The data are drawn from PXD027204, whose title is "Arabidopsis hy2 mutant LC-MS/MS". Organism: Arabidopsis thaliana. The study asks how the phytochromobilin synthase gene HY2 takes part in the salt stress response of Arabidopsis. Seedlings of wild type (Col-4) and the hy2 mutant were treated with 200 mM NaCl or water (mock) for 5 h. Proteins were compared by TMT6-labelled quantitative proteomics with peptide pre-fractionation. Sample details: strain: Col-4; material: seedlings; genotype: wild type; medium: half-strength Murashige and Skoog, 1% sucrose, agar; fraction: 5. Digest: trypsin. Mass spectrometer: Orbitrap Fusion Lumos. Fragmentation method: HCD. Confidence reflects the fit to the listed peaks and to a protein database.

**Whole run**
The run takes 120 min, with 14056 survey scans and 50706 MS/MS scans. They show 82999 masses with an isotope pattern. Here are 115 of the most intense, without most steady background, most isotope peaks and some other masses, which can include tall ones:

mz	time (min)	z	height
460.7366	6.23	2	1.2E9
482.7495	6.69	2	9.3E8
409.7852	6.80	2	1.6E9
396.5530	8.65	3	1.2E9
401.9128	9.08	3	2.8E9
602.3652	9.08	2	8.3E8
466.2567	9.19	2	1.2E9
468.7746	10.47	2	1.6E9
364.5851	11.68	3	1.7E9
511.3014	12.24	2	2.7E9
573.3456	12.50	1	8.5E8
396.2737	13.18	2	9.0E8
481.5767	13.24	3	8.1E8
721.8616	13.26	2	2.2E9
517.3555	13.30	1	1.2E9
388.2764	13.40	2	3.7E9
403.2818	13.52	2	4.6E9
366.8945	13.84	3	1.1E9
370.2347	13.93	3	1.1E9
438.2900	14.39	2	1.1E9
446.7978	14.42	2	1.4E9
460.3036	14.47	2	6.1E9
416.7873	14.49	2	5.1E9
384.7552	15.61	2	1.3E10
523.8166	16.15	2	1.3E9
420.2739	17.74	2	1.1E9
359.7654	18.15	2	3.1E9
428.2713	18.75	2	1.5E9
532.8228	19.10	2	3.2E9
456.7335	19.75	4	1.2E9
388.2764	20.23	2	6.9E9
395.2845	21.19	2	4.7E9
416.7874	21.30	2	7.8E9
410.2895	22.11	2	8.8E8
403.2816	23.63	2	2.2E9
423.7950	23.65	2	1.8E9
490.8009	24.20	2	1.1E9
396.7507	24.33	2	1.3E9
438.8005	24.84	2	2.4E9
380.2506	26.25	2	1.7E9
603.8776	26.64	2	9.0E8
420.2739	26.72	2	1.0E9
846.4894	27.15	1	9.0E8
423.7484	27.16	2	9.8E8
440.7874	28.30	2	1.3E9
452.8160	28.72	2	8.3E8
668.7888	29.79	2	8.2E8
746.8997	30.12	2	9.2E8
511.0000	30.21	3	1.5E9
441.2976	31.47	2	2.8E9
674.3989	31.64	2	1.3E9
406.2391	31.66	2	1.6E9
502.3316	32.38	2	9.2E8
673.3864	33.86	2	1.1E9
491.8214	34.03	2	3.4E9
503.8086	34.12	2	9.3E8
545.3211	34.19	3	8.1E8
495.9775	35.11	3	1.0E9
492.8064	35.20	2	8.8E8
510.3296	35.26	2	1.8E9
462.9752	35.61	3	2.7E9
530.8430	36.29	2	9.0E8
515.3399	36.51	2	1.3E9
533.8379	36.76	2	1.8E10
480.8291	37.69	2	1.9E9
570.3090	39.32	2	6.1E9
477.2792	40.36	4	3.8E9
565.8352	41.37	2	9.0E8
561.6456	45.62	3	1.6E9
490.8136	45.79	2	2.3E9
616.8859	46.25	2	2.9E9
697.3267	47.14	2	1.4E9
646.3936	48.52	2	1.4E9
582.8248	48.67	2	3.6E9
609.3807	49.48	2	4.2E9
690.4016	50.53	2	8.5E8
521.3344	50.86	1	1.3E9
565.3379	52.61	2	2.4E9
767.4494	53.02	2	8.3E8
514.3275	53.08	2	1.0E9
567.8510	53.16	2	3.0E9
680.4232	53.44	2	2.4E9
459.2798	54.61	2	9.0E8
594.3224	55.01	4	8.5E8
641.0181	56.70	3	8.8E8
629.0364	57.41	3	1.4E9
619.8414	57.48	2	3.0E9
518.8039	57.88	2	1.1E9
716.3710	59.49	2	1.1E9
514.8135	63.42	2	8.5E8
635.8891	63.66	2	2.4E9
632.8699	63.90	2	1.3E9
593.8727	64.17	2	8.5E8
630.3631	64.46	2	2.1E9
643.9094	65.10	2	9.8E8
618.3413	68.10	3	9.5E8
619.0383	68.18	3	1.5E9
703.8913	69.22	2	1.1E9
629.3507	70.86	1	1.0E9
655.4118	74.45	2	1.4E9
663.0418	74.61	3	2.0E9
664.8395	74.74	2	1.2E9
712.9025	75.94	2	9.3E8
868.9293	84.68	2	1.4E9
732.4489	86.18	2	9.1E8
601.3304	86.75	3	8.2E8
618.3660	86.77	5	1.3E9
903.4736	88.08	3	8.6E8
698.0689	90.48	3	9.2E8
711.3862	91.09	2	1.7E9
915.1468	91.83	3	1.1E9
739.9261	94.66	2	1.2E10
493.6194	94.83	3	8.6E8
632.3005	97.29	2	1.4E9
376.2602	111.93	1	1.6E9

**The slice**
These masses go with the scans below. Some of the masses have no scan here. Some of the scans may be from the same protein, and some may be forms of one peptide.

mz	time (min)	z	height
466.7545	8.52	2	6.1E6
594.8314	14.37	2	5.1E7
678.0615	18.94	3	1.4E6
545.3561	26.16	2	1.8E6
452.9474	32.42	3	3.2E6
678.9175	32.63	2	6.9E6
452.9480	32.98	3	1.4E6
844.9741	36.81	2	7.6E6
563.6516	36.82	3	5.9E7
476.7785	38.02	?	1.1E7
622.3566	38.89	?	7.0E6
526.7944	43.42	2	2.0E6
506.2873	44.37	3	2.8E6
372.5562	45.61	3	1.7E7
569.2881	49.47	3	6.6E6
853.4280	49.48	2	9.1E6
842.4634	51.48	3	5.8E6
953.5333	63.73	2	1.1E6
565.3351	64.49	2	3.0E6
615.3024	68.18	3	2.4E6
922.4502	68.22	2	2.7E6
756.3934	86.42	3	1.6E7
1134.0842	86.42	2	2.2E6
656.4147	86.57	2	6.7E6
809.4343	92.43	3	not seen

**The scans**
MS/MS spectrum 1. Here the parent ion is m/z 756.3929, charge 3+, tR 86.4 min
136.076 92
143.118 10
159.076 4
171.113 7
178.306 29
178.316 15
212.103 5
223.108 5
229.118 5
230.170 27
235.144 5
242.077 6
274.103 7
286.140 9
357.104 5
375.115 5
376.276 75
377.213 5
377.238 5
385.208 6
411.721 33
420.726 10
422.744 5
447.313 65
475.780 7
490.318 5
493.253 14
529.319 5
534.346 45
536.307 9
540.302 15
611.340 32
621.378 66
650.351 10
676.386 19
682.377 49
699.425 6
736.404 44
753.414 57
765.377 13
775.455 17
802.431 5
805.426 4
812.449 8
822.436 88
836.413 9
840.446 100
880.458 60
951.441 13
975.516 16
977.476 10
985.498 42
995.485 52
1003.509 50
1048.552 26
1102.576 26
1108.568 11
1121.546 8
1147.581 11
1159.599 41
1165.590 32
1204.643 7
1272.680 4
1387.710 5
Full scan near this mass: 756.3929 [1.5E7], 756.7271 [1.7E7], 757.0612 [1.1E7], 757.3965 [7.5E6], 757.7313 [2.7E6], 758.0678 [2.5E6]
Rank 1: [TMT6plex]-FYAAASYVGLDGSDSSAK[TMT6plex] [99%]
Peak labels: 376.28 [y1], 447.31 [y2], 534.35 [y3], 621.38 [y4], 736.40 [y5], 880.46 [y7], 995.49 [y8], 1108.57 [y9], 1165.59 [y10], 377.24 [b1], 540.30 [b2], 611.34 [b3], 682.38 [b4], 753.41 [b5], 840.45 [b6], 1003.51 [b7], 1102.58 [b8], 1159.60 [b9], 1272.68 [b10], 1387.71 [b11], 805.43 [y6-H2O], 977.48 [y8-H2O], 1147.58 [y10-H2O], 822.44 [b6-H2O], 985.50 [b7-H2O], 812.45 [a6], 975.52 [a7], 143.12 [GL-CO internal], 159.08 [AS internal], 171.11 [GL internal], 229.12 [LD internal], 286.14 [GLD internal], 375.12 [DGSD internal], 385.21 [VGLD internal], 136.08 [Imm-Y], 230.17 [whole tag]

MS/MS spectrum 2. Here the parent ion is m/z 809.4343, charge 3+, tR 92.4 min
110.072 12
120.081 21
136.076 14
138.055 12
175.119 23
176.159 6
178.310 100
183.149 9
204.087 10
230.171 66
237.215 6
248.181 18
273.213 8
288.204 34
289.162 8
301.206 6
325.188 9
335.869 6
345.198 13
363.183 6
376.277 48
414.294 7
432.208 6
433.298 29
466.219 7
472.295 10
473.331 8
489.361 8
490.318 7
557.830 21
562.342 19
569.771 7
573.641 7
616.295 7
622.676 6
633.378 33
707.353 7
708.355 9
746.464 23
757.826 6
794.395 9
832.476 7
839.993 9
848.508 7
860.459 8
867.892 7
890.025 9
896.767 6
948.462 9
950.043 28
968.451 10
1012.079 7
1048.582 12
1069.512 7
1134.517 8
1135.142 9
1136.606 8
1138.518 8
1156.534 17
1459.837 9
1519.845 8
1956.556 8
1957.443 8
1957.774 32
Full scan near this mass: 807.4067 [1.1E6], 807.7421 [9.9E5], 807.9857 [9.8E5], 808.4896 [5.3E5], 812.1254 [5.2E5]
Rank 1: unidentified

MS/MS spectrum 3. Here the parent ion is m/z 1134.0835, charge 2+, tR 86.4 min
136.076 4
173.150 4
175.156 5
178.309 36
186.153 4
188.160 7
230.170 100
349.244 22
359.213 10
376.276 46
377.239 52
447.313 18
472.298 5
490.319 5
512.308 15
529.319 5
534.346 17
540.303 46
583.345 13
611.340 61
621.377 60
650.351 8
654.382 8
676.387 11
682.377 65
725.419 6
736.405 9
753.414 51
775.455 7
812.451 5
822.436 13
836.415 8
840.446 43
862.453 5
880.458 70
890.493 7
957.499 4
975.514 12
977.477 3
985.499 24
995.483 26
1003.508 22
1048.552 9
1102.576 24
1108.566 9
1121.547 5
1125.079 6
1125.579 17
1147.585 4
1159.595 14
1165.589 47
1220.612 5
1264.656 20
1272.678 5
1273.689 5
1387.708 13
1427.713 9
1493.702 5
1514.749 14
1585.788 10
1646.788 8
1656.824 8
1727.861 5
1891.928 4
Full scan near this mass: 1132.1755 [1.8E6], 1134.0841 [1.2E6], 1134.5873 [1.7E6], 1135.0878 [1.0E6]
Same neutral mass as scan 1, at another charge and at about the same time. The peaks in common include scan 1's y2, y3, y4, y5, y7, y8, y9 and y10.
Rank 1: [TMT6plex]-FYAAASYVGLDGSDSSAK[TMT6plex] [99%]
Peak labels: 376.28 [y1], 447.31 [y2], 534.35 [y3], 621.38 [y4], 736.41 [y5], 880.46 [y7], 995.48 [y8], 1108.57 [y9], 1165.59 [y10], 1264.66 [y11], 1427.71 [y12], 1514.75 [y13], 1585.79 [y14], 1656.82 [y15], 1727.86 [y16], 377.24 [b1], 540.30 [b2], 611.34 [b3], 682.38 [b4], 753.41 [b5], 840.45 [b6], 1003.51 [b7], 1102.58 [b8], 1159.60 [b9], 1272.68 [b10], 1387.71 [b11], 1646.79 [b14], 862.45 [y7-H2O], 977.48 [y8-H2O], 1147.59 [y10-H2O], 822.44 [b6-H2O], 985.50 [b7-H2O], 349.24 [a1], 512.31 [a2], 583.35 [a3], 654.38 [a4], 725.42 [a5], 812.45 [a6], 975.51 [a7], 1125.08 [precursor-H2O^2+], 1125.58 [precursor-NH3^2+], 136.08 [Imm-Y], 230.17 [whole tag], 1273.69 [b10 13C]

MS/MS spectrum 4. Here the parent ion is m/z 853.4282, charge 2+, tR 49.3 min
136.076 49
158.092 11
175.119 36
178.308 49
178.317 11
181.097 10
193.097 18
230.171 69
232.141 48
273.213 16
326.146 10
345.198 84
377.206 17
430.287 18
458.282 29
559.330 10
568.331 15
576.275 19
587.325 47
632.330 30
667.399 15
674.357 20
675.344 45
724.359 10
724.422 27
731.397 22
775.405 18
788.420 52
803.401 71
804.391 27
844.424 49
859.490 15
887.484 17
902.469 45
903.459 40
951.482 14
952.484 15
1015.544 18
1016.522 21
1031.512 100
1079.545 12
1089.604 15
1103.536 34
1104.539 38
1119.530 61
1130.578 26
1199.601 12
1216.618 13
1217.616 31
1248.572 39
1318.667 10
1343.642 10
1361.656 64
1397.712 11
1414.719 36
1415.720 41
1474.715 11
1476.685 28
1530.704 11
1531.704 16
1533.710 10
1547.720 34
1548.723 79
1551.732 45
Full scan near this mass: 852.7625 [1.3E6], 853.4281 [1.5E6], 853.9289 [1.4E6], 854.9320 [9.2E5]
Rank 1: [TMT6plex]-DIESEVEVSQEGR [99%]
Peak labels: 175.12 [y1], 232.14 [y2], 576.28 [y5], 675.34 [y6], 804.39 [y7], 903.46 [y8], 1119.53 [y10], 1248.57 [y11], 1361.66 [y12], 345.20 [b1], 458.28 [b2], 587.33 [b3], 674.36 [b4], 803.40 [b5], 902.47 [b6], 1031.51 [b7], 1130.58 [b8], 1217.62 [b9], 1474.72 [b11], 158.09 [y1-NH3], 1343.64 [y12-H2O], 1199.60 [b9-H2O], 430.29 [a2], 559.33 [a3], 775.41 [a5], 844.42 [precursor-H2O^2+], 230.17 [whole tag]

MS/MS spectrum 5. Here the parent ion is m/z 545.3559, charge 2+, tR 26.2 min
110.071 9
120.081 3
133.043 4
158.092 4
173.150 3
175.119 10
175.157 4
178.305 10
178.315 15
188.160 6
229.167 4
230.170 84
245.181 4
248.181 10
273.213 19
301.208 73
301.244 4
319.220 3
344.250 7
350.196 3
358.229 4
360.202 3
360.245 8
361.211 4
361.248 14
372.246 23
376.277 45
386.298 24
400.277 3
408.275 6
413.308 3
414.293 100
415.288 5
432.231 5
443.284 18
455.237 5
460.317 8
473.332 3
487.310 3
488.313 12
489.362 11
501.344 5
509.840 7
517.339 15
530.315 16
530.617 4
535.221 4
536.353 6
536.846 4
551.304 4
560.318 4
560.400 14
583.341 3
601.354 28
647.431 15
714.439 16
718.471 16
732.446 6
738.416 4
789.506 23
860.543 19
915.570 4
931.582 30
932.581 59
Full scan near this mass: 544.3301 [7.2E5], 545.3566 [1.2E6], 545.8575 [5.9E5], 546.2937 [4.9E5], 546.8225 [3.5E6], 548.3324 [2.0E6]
Rank 1: [TMT6plex]-AAASAIK[TMT6plex] [99%]
Peak labels: 376.28 [y1], 489.36 [y2], 560.40 [y3], 647.43 [y4], 718.47 [y5], 789.51 [y6], 301.21 [b1], 372.25 [b2], 443.28 [b3], 530.32 [b4], 601.35 [b5], 714.44 [b6], 583.34 [b5-H2O], 273.21 [a1], 344.25 [a2], 415.29 [a3], 536.35 [precursor-H2O^2+], 536.85 [precursor-NH3^2+], 230.17 [whole tag]

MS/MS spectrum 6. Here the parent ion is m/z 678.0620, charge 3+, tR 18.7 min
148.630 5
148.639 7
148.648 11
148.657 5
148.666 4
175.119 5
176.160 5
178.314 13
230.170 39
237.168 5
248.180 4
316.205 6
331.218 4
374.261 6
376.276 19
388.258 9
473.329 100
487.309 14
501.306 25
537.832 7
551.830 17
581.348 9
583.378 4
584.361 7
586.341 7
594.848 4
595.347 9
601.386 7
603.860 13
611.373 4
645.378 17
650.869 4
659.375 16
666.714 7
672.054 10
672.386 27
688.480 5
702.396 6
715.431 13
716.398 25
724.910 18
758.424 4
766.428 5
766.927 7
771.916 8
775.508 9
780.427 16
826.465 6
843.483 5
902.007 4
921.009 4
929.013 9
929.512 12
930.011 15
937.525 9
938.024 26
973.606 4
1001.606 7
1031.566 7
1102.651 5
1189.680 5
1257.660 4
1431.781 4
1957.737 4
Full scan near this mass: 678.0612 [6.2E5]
Rank 1: [TMT6plex]-TK[TMT6plex]SPETSQNQPK[TMT6plex] [99%]
Peak labels: 376.28 [y1], 473.33 [y2], 237.17 [y2^2+], 601.39 [y3], 715.43 [y4], 843.48 [y5], 1031.57 [y7], 1257.66 [y9], 331.22 [b1], 688.48 [b2], 775.51 [b3], 388.26 [b3^2+], 1001.61 [b5], 501.31 [b5^2+], 1102.65 [b6], 551.83 [b6^2+], 1189.68 [b7], 595.35 [b7^2+], 659.38 [b8^2+], 1431.78 [b9], 716.40 [b9^2+], 780.43 [b10^2+], 583.38 [y3-H2O], 584.36 [y3-NH3], 826.47 [y5-NH3], 586.34 [b7-H2O^2+], 771.92 [b10-NH3^2+], 973.61 [a5], 672.05 [precursor-H2O^3+], 672.39 [precursor-NH3^3+], 230.17 [whole tag]

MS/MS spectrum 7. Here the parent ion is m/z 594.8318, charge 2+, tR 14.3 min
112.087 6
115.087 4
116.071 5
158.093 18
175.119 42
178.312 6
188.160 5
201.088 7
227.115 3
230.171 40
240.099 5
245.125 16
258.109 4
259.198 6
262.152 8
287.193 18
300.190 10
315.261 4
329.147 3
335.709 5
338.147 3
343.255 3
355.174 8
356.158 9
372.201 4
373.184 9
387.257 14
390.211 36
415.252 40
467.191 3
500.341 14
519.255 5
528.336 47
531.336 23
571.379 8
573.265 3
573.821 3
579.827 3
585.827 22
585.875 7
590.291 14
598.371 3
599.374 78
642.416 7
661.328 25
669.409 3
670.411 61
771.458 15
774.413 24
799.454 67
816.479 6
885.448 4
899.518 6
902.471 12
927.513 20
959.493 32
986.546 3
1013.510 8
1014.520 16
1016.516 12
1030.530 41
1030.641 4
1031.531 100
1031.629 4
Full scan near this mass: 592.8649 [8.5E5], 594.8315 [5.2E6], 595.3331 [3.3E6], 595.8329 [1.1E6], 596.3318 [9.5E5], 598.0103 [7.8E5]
Rank 1: [TMT6plex]-GQLAAEQSR [99%]
Peak labels: 175.12 [y1], 262.15 [y2], 390.21 [y3], 519.26 [y4], 590.29 [y5], 661.33 [y6], 774.41 [y7], 902.47 [y8], 287.19 [b1], 415.25 [b2], 528.34 [b3], 599.37 [b4], 670.41 [b5], 799.45 [b6], 927.51 [b7], 158.09 [y1-NH3], 245.13 [y2-NH3], 372.20 [y3-H2O], 373.18 [y3-NH3], 573.27 [y5-NH3], 885.45 [y8-NH3], 259.20 [a1], 387.26 [a2], 500.34 [a3], 571.38 [a4], 642.42 [a5], 771.46 [a6], 899.52 [a7], 585.83 [precursor-H2O^2+], 201.09 [AE internal], 240.10 [EQ-H2O internal], 258.11 [EQ internal], 329.15 [AEQ internal], 112.09 [Imm-R-NH3], 230.17 [whole tag]

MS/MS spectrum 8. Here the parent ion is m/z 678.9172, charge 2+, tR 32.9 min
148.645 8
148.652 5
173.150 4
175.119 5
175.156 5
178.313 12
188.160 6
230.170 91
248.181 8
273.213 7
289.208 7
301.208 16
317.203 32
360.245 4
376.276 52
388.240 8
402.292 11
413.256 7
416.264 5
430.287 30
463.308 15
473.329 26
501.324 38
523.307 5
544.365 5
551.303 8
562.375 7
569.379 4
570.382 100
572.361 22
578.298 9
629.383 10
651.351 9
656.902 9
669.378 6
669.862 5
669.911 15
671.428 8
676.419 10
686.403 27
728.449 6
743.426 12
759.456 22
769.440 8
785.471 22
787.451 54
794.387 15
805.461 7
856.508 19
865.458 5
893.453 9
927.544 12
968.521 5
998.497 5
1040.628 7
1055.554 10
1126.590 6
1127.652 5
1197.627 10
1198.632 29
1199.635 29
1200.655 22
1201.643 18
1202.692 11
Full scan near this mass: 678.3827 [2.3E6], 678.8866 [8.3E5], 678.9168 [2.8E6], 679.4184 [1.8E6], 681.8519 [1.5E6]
Rank 1: [TMT6plex]-SLAAGGTPPK[TMT6plex] [99%]
Peak labels: 376.28 [y1], 473.33 [y2], 570.38 [y3], 671.43 [y4], 728.45 [y5], 785.47 [y6], 856.51 [y7], 927.54 [y8], 1040.63 [y9], 317.20 [b1], 430.29 [b2], 501.32 [b3], 572.36 [b4], 629.38 [b5], 686.40 [b6], 787.45 [b7], 769.44 [b7-H2O], 289.21 [a1], 402.29 [a2], 544.37 [a4], 759.46 [a7], 669.91 [precursor-H2O^2+], 230.17 [whole tag]
Probable second peptide in the scan: [TMT6plex]-ASYENVSK[TMT6plex] (2+), giving 388.24 [b2], 463.31 [y2], 551.30 [b3], 562.38 [y3], 676.42 [y4], 794.39 [b5], 805.46 [y5], 893.45 [b6], 968.52 [y6], 1055.55 [y7]

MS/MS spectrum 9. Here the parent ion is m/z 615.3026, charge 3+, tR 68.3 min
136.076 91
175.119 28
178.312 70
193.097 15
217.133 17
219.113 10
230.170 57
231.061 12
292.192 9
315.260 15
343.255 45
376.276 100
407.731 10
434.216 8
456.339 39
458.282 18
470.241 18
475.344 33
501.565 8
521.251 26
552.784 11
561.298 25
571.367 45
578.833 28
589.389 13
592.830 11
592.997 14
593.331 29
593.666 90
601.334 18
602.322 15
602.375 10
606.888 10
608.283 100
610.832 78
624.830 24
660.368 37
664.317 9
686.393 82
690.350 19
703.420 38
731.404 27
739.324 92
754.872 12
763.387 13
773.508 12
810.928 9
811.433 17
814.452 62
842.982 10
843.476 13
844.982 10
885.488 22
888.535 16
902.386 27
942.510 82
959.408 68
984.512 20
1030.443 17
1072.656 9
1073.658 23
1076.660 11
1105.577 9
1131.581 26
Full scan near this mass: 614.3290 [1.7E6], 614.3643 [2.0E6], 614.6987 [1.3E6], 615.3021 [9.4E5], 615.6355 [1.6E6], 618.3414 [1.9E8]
Rank 1: [TMT6plex]-ILDDQAGYMSSC[Carbamidomethyl]VR [99%]
Peak labels: 175.12 [y1], 434.22 [y3], 521.25 [y4], 608.28 [y5], 739.32 [y6], 902.39 [y7], 959.41 [y8], 1030.44 [y9], 343.26 [b1], 456.34 [b2], 571.37 [b3], 686.39 [b4], 814.45 [b5], 885.49 [b6], 942.51 [b7], 1105.58 [b8], 315.26 [a1], 231.06 [DD internal], 136.08 [Imm-Y], 230.17 [whole tag]

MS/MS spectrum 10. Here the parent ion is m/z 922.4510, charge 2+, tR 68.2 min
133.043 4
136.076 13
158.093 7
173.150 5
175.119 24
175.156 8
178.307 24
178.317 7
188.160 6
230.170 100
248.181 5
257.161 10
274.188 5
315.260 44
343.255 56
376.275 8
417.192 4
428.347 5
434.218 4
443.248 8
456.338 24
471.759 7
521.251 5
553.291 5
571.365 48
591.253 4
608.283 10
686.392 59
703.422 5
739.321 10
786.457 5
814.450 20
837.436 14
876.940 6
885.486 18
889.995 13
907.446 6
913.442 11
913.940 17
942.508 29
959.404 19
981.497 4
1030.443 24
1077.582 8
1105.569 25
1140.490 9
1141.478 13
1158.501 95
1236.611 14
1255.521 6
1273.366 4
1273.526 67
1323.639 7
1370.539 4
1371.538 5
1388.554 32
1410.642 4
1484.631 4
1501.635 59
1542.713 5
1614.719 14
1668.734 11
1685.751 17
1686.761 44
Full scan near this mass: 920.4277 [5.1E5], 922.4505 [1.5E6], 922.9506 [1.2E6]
The same neutral mass as scan 9, at another charge and at about the same time. Shared peaks include that scan's b8, y1, y3, y4, y5, y6, y8 and y9.
Rank 1: [TMT6plex]-ILDDQAGYMSSC[Carbamidomethyl]VR [99%]
Peak labels: 175.12 [y1], 274.19 [y2], 434.22 [y3], 521.25 [y4], 608.28 [y5], 739.32 [y6], 959.40 [y8], 1030.44 [y9], 1158.50 [y10], 1273.53 [y11], 1388.55 [y12], 1501.64 [y13], 343.26 [b1], 456.34 [b2], 571.37 [b3], 686.39 [b4], 814.45 [b5], 885.49 [b6], 942.51 [b7], 1105.57 [b8], 1236.61 [b9], 1323.64 [b10], 158.09 [y1-NH3], 257.16 [y2-NH3], 417.19 [y3-NH3], 591.25 [y5-NH3], 1140.49 [y10-H2O], 1141.48 [y10-NH3], 1255.52 [y11-H2O], 1370.54 [y12-H2O], 1371.54 [y12-NH3], 315.26 [a1], 428.35 [a2], 786.46 [a5], 1077.58 [a8], 913.44 [precursor-H2O^2+], 913.94 [precursor-NH3^2+], 133.04 [Imm-C(cam)], 136.08 [Imm-Y], 230.17 [whole tag]

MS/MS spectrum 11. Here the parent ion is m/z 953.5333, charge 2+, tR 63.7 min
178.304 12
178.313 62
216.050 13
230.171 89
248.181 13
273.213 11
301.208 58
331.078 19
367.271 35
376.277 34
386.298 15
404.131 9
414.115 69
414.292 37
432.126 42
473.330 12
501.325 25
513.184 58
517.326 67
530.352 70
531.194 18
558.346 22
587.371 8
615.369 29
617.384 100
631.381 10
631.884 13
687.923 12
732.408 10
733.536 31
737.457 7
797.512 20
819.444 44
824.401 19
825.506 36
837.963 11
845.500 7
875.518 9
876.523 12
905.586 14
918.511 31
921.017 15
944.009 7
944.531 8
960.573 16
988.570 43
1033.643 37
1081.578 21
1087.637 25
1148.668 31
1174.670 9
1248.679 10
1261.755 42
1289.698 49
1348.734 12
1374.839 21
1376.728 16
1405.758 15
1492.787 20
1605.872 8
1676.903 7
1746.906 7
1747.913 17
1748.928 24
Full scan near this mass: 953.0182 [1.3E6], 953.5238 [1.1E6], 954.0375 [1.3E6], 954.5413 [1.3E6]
Rank 1: [TMT6plex]-AISGGPLYVSDSPGK[TMT6plex] [90%]
Peak labels: 376.28 [y1], 530.35 [y3], 617.38 [y4], 732.41 [y5], 819.44 [y6], 918.51 [y7], 1081.58 [y8], 1348.73 [y11], 1405.76 [y12], 1492.79 [y13], 1605.87 [y14], 301.21 [b1], 414.29 [b2], 501.33 [b3], 558.35 [b4], 615.37 [b5], 825.51 [b7], 988.57 [b8], 1087.64 [b9], 1174.67 [b10], 1289.70 [b11], 1376.73 [b12], 273.21 [a1], 386.30 [a2], 473.33 [a3], 587.37 [a5], 797.51 [a7], 960.57 [a8], 944.53 [precursor-H2O^2+], 230.17 [whole tag]

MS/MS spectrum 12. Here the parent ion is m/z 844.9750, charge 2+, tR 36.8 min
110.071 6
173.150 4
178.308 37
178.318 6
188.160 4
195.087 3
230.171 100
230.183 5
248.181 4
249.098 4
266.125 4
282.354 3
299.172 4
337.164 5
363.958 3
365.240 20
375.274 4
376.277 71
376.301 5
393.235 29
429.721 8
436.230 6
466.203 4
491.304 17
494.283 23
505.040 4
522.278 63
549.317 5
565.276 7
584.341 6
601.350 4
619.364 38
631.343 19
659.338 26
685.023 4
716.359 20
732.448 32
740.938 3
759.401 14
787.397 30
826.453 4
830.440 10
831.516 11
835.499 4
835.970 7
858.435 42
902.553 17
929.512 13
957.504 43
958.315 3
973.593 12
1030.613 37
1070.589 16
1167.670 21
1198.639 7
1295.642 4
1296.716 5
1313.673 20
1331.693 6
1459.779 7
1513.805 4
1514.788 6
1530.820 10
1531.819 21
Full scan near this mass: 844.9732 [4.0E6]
Rank 1: [TMT6plex]-YEHGAAVIQDK[TMT6plex] [99%]
Peak labels: 376.28 [y1], 491.30 [y2], 619.36 [y3], 732.45 [y4], 831.52 [y5], 902.55 [y6], 973.59 [y7], 1030.61 [y8], 1167.67 [y9], 584.34 [y9^2+], 1296.72 [y10], 393.24 [b1], 522.28 [b2], 659.34 [b3], 716.36 [b4], 787.40 [b5], 858.44 [b6], 429.72 [b6^2+], 957.50 [b7], 1070.59 [b8], 1198.64 [b9], 1313.67 [b10], 601.35 [y3-H2O], 365.24 [a1], 494.28 [a2], 631.34 [a3], 759.40 [a5], 830.44 [a6], 929.51 [a7], 835.97 [precursor-H2O^2+], 195.09 [HG internal], 266.13 [HGA internal], 299.17 [GAAV internal], 337.16 [HGAA internal], 110.07 [Imm-H], 230.17 [whole tag]

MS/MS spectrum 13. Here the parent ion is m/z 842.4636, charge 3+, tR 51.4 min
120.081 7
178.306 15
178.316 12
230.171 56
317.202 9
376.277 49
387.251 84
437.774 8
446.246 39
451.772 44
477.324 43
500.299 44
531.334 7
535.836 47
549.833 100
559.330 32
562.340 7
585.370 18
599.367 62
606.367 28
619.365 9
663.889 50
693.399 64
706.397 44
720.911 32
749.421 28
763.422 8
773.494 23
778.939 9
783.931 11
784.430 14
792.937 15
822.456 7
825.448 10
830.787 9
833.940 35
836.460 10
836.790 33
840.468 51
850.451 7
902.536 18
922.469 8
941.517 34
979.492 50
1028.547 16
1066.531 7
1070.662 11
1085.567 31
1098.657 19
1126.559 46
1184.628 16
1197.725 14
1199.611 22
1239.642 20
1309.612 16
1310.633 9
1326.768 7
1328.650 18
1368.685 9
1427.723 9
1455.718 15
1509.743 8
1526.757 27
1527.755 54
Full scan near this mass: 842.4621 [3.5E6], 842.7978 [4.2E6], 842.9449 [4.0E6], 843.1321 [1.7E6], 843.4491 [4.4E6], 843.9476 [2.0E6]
Rank 1: [TMT6plex]-AK[TMT6plex]DEPVVENGSTFSETK[TMT6plex] [99%]
Peak labels: 376.28 [y1], 477.32 [y2], 606.37 [y3], 693.40 [y4], 840.47 [y5], 941.52 [y6], 1028.55 [y7], 1085.57 [y8], 1199.61 [y9], 1328.65 [y10], 1427.72 [y11], 773.49 [b3], 387.25 [b3^2+], 902.54 [b4], 451.77 [b4^2+], 500.30 [b5^2+], 1098.66 [b6], 549.83 [b6^2+], 1197.73 [b7], 599.37 [b7^2+], 1326.77 [b8], 663.89 [b8^2+], 720.91 [b9^2+], 749.42 [b10^2+], 792.94 [b11^2+], 822.46 [y5-H2O], 783.93 [b11-H2O^2+], 784.43 [b11-NH3^2+], 1070.66 [a6], 836.46 [precursor-H2O^3+], 836.79 [precursor-NH3^3+], 120.08 [Imm-F], 230.17 [whole tag]
Probable second peptide in the scan: [TMT6plex]-SEIFGSESGGEK[TMT6plex] (2+), giving 446.25 [b2], 559.33 [b3], 562.34 [y3], 619.37 [y4], 706.40 [b4], 763.42 [b5], 850.45 [b6], 922.47 [y7], 979.49 [b7], 1066.53 [b8], 1126.56 [y9], 1239.64 [y10], 1309.61 [b11], 1368.69 [y11]

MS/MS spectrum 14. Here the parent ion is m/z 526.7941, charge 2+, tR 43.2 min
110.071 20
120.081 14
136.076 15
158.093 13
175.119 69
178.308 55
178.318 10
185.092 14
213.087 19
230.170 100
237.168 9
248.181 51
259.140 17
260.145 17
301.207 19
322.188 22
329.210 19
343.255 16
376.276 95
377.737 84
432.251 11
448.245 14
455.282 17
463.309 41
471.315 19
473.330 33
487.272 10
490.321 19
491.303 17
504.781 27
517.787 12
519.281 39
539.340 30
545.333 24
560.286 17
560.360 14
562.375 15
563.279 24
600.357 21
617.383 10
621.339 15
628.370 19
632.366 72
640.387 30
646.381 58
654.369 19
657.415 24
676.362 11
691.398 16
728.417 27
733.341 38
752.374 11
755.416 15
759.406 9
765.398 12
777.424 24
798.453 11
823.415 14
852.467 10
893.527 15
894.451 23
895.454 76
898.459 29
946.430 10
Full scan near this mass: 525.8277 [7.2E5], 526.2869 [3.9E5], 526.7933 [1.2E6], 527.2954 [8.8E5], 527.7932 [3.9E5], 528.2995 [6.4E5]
Rank 1: [TMT6plex]-AMLTMTR [85%]
Peak labels: 175.12 [y1], 621.34 [y5], 752.37 [y6], 301.21 [b1], 432.25 [b2], 545.33 [b3], 646.38 [b4], 777.42 [b5], 158.09 [y1-NH3], 259.14 [y2-NH3], 628.37 [b4-H2O], 759.41 [b5-H2O], 517.79 [precursor-H2O^2+], 230.17 [whole tag]

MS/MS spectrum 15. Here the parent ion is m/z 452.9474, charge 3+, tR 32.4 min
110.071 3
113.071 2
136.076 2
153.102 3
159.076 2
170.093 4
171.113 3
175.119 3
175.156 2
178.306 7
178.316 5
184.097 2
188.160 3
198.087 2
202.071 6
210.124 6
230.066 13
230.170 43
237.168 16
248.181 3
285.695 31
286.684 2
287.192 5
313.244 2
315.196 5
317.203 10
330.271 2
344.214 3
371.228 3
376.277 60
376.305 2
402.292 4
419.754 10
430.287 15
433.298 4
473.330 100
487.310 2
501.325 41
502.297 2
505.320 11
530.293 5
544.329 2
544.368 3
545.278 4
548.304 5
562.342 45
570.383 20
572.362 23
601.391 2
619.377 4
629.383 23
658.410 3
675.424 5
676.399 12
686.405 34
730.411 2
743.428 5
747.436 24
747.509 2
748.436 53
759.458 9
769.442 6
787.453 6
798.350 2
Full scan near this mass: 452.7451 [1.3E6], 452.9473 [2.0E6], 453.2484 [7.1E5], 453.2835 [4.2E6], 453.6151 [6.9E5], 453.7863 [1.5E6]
Same neutral mass as scan 8, at another charge and at about the same time. Recurring here: scan 8's b3, b4, b5, b6, b7, y1, y2 and y3.
Rank 1: [TMT6plex]-SLAAGGTPPK[TMT6plex] [99%]
Peak labels: 376.28 [y1], 473.33 [y2], 237.17 [y2^2+], 570.38 [y3], 285.70 [y3^2+], 317.20 [b1], 430.29 [b2], 501.33 [b3], 572.36 [b4], 629.38 [b5], 686.41 [b6], 787.45 [b7], 419.75 [y7-H2O^2+], 769.44 [b7-H2O], 402.29 [a2], 544.37 [a4], 601.39 [a5], 658.41 [a6], 759.46 [a7], 159.08 [GT internal], 230.17 [whole tag]

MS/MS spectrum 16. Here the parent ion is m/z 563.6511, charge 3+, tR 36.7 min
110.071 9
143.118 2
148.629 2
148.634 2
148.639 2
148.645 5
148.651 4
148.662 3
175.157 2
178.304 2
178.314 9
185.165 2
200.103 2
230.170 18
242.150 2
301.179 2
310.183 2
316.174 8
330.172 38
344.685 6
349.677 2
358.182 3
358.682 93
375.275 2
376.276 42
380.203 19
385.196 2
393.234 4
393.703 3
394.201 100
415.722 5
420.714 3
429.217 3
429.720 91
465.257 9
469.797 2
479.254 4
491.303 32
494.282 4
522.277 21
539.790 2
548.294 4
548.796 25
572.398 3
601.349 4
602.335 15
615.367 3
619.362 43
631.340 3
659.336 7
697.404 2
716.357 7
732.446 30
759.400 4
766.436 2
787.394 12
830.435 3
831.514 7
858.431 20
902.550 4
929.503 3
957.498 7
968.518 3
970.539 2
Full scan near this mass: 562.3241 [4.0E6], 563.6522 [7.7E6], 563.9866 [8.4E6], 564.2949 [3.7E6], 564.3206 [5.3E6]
Same neutral mass as scan 12, in a different charge state and at about the same time. Recurring here: that scan's b6^2+, b7, y1, y2, y3, y4, y5 and y6.
Rank 1: [TMT6plex]-YEHGAAVIQDK[TMT6plex] [99%]
Peak labels: 376.28 [y1], 491.30 [y2], 619.36 [y3], 310.18 [y3^2+], 732.45 [y4], 831.51 [y5], 902.55 [y6], 393.23 [b1], 522.28 [b2], 659.34 [b3], 330.17 [b3^2+], 716.36 [b4], 358.68 [b4^2+], 787.39 [b5], 394.20 [b5^2+], 858.43 [b6], 429.72 [b6^2+], 957.50 [b7], 479.25 [b7^2+], 601.35 [y3-H2O], 602.34 [y3-NH3], 301.18 [y3-H2O^2+], 349.68 [b4-H2O^2+], 385.20 [b5-H2O^2+], 420.71 [b6-H2O^2+], 494.28 [a2], 631.34 [a3], 759.40 [a5], 830.44 [a6], 929.50 [a7], 200.10 [GAA internal], 242.15 [IQ internal], 110.07 [Imm-H], 230.17 [whole tag]

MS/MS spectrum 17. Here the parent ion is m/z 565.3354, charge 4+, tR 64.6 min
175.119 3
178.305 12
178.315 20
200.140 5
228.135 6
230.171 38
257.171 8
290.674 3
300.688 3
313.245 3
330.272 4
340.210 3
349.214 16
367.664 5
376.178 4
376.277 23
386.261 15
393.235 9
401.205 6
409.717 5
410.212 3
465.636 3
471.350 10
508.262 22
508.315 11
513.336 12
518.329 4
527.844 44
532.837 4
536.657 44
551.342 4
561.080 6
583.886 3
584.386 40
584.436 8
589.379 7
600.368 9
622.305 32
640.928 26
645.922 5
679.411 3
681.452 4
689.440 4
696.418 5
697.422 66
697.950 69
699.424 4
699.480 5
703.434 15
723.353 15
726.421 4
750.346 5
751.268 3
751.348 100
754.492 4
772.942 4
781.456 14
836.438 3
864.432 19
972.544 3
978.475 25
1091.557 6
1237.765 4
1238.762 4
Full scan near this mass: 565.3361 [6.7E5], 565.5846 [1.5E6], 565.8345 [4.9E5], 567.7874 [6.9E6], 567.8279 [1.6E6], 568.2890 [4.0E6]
Rank 1: [TMT6plex]-YN[Deamidated]NEINLLK[TMT6plex]PSHK[TMT6plex] [98%]
Peak labels: 376.28 [y1], 513.34 [y2], 257.17 [y2^2+], 600.37 [y3], 300.69 [y3^2+], 697.42 [y4], 349.21 [y4^2+], 527.84 [y5^2+], 584.39 [y6^2+], 640.93 [y7^2+], 697.95 [y8^2+], 465.64 [y8^3+], 754.49 [y9^2+], 393.24 [b1], 508.26 [b2], 622.31 [b3], 751.35 [b4], 864.43 [b5], 978.48 [b6], 1091.56 [b7], 781.46 [b9^2+], 679.41 [y4-H2O], 340.21 [y4-H2O^2+], 689.44 [y8-NH3^2+], 772.94 [b9-NH3^2+], 723.35 [a4], 836.44 [a5], 561.08 [precursor-NH3^4+], 200.14 [IN-CO internal], 228.14 [IN internal], 471.35 [LK[TMT6plex] internal], 584.44 [LLK[TMT6plex] internal], 230.17 [whole tag]

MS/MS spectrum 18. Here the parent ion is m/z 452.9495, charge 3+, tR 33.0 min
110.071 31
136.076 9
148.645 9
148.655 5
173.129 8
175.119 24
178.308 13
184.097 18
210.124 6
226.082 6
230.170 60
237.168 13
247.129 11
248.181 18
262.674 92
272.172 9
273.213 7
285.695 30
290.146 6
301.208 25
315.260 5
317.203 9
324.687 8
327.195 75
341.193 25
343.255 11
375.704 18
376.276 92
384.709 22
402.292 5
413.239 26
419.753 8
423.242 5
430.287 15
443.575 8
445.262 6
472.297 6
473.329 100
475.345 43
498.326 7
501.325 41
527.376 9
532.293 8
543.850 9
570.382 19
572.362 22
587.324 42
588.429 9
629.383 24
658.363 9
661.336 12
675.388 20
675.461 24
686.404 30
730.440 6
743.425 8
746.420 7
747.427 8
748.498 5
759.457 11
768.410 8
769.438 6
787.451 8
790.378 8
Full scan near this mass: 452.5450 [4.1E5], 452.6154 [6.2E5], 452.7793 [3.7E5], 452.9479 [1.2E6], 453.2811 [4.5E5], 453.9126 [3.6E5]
The same precursor as scan 15. Recurring here: scan 15's b5, b6, b7, y1, y2, y2^2+, y3 and y3^2+.
Rank 1: [TMT6plex]-SLAAGGTPPK[TMT6plex] [99%]
Peak labels: 376.28 [y1], 473.33 [y2], 237.17 [y2^2+], 570.38 [y3], 285.70 [y3^2+], 317.20 [b1], 430.29 [b2], 501.33 [b3], 572.36 [b4], 629.38 [b5], 686.40 [b6], 787.45 [b7], 419.75 [y7-H2O^2+], 769.44 [b7-H2O], 402.29 [a2], 759.46 [a7], 230.17 [whole tag]

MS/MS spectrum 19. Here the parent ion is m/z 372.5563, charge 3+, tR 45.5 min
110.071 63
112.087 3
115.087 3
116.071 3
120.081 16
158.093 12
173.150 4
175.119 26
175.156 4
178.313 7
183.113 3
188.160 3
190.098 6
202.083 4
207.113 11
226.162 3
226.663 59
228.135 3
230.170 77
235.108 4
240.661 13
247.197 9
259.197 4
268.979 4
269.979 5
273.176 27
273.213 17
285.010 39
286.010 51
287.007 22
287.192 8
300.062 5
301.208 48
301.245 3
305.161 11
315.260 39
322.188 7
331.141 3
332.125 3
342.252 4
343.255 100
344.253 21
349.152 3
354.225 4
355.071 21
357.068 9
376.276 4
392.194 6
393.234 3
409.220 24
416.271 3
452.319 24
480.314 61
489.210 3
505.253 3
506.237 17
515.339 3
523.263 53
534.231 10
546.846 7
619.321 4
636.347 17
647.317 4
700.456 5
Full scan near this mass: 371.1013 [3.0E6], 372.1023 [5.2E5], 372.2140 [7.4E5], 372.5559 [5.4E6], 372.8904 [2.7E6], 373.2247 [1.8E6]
Rank 1: [TMT6plex]-LHLNSFR [99%]
Peak labels: 175.12 [y1], 322.19 [y2], 409.22 [y3], 523.26 [y4], 636.35 [y5], 343.26 [b1], 480.31 [b2], 240.66 [b2^2+], 354.23 [b4^2+], 158.09 [y1-NH3], 305.16 [y2-NH3], 392.19 [y3-NH3], 505.25 [y4-H2O], 506.24 [y4-NH3], 619.32 [y5-NH3], 315.26 [a1], 452.32 [a2], 202.08 [NS internal], 207.11 [SF-CO internal], 228.14 [LN internal], 235.11 [SF internal], 331.14 [NSF-H2O internal], 349.15 [NSF internal], 110.07 [Imm-H], 112.09 [Imm-R-NH3], 120.08 [Imm-F], 230.17 [whole tag]

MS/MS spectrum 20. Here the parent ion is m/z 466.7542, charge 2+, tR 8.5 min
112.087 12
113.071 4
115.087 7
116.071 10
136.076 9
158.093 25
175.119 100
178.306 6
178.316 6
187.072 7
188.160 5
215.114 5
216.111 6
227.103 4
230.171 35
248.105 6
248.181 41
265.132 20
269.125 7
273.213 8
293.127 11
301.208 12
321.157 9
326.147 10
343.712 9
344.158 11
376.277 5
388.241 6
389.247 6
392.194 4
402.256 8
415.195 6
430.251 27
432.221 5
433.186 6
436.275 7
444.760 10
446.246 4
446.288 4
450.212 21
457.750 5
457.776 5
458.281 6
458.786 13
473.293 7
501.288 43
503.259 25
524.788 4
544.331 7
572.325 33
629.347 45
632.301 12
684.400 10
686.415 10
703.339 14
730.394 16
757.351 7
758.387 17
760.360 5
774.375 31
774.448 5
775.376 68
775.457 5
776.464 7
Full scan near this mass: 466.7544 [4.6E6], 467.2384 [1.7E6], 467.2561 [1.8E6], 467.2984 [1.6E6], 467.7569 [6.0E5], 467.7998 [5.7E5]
Rank 1: [TMT6plex]-AEAAGER [99%]
Peak labels: 175.12 [y1], 432.22 [y4], 503.26 [y5], 632.30 [y6], 301.21 [b1], 430.25 [b2], 501.29 [b3], 572.33 [b4], 629.35 [b5], 758.39 [b6], 158.09 [y1-NH3], 344.16 [y3-NH3], 415.20 [y4-NH3], 273.21 [a1], 402.26 [a2], 473.29 [a3], 544.33 [a4], 730.39 [a6], 457.75 [precursor-H2O^2+], 187.07 [GE internal], 112.09 [Imm-R-NH3], 230.17 [whole tag]

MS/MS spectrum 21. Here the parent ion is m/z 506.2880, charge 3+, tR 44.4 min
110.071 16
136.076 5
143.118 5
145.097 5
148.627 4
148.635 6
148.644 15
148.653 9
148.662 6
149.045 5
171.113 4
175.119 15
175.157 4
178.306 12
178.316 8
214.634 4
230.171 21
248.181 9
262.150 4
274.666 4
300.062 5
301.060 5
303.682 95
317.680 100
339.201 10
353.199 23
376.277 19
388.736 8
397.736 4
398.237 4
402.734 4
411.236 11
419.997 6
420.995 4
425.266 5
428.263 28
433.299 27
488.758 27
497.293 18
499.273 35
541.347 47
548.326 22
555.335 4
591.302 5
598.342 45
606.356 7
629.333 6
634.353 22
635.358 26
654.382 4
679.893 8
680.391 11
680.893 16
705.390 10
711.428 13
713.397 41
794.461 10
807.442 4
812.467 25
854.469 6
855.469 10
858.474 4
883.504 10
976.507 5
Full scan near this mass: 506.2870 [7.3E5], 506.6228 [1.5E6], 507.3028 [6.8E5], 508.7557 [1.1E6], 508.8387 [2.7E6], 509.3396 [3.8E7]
Rank 1: unassigned

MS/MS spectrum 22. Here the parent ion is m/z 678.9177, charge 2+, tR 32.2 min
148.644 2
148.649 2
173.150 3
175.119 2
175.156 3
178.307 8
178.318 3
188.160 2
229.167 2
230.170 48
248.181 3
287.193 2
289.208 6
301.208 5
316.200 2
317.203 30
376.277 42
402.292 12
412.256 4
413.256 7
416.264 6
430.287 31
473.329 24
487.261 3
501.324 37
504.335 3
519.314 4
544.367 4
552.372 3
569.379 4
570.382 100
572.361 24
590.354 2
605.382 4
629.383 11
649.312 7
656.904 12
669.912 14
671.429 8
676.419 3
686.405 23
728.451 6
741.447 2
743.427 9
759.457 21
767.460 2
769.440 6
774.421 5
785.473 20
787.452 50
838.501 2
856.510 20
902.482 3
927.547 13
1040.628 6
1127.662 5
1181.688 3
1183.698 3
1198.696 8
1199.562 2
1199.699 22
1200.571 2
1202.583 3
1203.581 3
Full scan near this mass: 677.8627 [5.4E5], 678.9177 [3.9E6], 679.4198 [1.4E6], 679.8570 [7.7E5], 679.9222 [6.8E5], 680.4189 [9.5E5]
Same neutral mass as scan 15, at another charge and at about the same time. Recurring here: that scan's b3, b4, b5, b6, b7, y1, y2 and y3.
Rank 1: [TMT6plex]-SLAAGGTPPK[TMT6plex] [99%]
Peak labels: 376.28 [y1], 473.33 [y2], 570.38 [y3], 671.43 [y4], 728.45 [y5], 785.47 [y6], 856.51 [y7], 927.55 [y8], 1040.63 [y9], 317.20 [b1], 430.29 [b2], 501.32 [b3], 572.36 [b4], 629.38 [b5], 686.41 [b6], 787.45 [b7], 552.37 [y3-H2O], 767.46 [y6-H2O], 838.50 [y7-H2O], 769.44 [b7-H2O], 289.21 [a1], 402.29 [a2], 544.37 [a4], 759.46 [a7], 669.91 [precursor-H2O^2+], 230.17 [whole tag]
Probable second peptide in the scan: [TMT6plex]-ISQTDQAAGAGQATQK[TMT6plex] (3+), giving 504.34 [y2], 605.38 [y3], 676.42 [y4], 774.42 [b5], 902.48 [b6]

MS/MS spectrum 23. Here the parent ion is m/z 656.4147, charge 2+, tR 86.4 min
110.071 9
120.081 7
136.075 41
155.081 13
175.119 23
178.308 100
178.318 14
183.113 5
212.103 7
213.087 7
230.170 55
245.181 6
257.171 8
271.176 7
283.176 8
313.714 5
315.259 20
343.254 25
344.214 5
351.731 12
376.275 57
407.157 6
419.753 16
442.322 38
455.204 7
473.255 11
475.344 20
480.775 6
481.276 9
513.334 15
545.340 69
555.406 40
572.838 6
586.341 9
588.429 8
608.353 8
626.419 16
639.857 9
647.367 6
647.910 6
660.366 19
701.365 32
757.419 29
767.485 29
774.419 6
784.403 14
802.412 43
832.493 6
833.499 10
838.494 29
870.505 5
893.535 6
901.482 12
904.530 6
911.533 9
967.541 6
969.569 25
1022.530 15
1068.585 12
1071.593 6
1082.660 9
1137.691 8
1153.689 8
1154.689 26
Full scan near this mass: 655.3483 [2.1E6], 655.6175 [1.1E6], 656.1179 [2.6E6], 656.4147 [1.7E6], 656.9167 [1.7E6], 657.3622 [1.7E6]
Rank 1: [TMT6plex]-LVLPDGSILR [99%]
Peak labels: 175.12 [y1], 545.34 [y5], 660.37 [y6], 757.42 [y7], 870.51 [y8], 969.57 [y9], 343.25 [b1], 442.32 [b2], 555.41 [b3], 767.49 [b5], 911.53 [b7], 271.18 [y2-NH3], 893.54 [b7-H2O], 315.26 [a1], 230.17 [whole tag]

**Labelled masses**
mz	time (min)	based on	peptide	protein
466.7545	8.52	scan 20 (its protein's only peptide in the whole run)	[TMT6plex]-AEAAGER	SUN2 (rests on one peptide)
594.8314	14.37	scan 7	[TMT6plex]-GQLAAEQSR	ACBP4
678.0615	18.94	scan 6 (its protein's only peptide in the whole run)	[TMT6plex]-TK[TMT6plex]SPETSQNQPK[TMT6plex]	PHT2-1 (rests on one peptide)
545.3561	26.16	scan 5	[TMT6plex]-AAASAIK[TMT6plex]	PUB 62/63 C-terminal domain-containing protein (Q9LT19)
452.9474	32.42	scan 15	[TMT6plex]-SLAAGGTPPK[TMT6plex]	RFS6
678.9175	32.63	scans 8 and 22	[TMT6plex]-SLAAGGTPPK[TMT6plex]	RFS6
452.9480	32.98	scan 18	[TMT6plex]-SLAAGGTPPK[TMT6plex]	RFS6
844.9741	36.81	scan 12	[TMT6plex]-YEHGAAVIQDK[TMT6plex]	ACBP4
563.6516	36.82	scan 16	[TMT6plex]-YEHGAAVIQDK[TMT6plex]	ACBP4
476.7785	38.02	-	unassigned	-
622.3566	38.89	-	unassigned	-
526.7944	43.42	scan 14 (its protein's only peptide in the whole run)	[TMT6plex]-AMLTMTR	UGT72B2 (rests on one peptide)
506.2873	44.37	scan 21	unassigned	-
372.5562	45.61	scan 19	[TMT6plex]-LHLNSFR	RFS6
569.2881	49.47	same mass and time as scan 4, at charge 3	[TMT6plex]-DIESEVEVSQEGR	ACBP4
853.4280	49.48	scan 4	[TMT6plex]-DIESEVEVSQEGR	ACBP4
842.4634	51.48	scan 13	[TMT6plex]-AK[TMT6plex]DEPVVENGSTFSETK[TMT6plex]	ACBP4
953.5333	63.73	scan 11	[TMT6plex]-AISGGPLYVSDSPGK[TMT6plex]	RFS6
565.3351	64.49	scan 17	[TMT6plex]-YN[Deamidated]NEINLLK[TMT6plex]PSHK[TMT6plex]	ACBP4
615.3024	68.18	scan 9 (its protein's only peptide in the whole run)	[TMT6plex]-ILDDQAGYMSSC[Carbamidomethyl]VR	TRS130 (rests on one peptide)
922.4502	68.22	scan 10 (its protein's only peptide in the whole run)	[TMT6plex]-ILDDQAGYMSSC[Carbamidomethyl]VR	TRS130 (rests on one peptide)
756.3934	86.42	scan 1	[TMT6plex]-FYAAASYVGLDGSDSSAK[TMT6plex]	ACBP4
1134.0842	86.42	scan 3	[TMT6plex]-FYAAASYVGLDGSDSSAK[TMT6plex]	ACBP4
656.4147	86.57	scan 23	[TMT6plex]-LVLPDGSILR	RFS6
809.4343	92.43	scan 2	unassigned	-

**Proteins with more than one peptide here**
- Scans 1, 3, 4, 7, 12, 13, 16 and 17: 6 peptides of Acyl-CoA-binding domain-containing protein 4 (ACBP4, Q9MA55). These scans cover residues 16-33, 124-140, 185-195, 474-486, 512-524 and 594-602 of its 668 residues.
- Scans 8, 11, 15, 18, 19, 22 and 23: 4 peptides of Probable galactinol--sucrose galactosyltransferase 6 (RFS6, Q8RX87). These scans cover residues 186-192, 229-238, 496-510 and 519-528 of its 749 residues.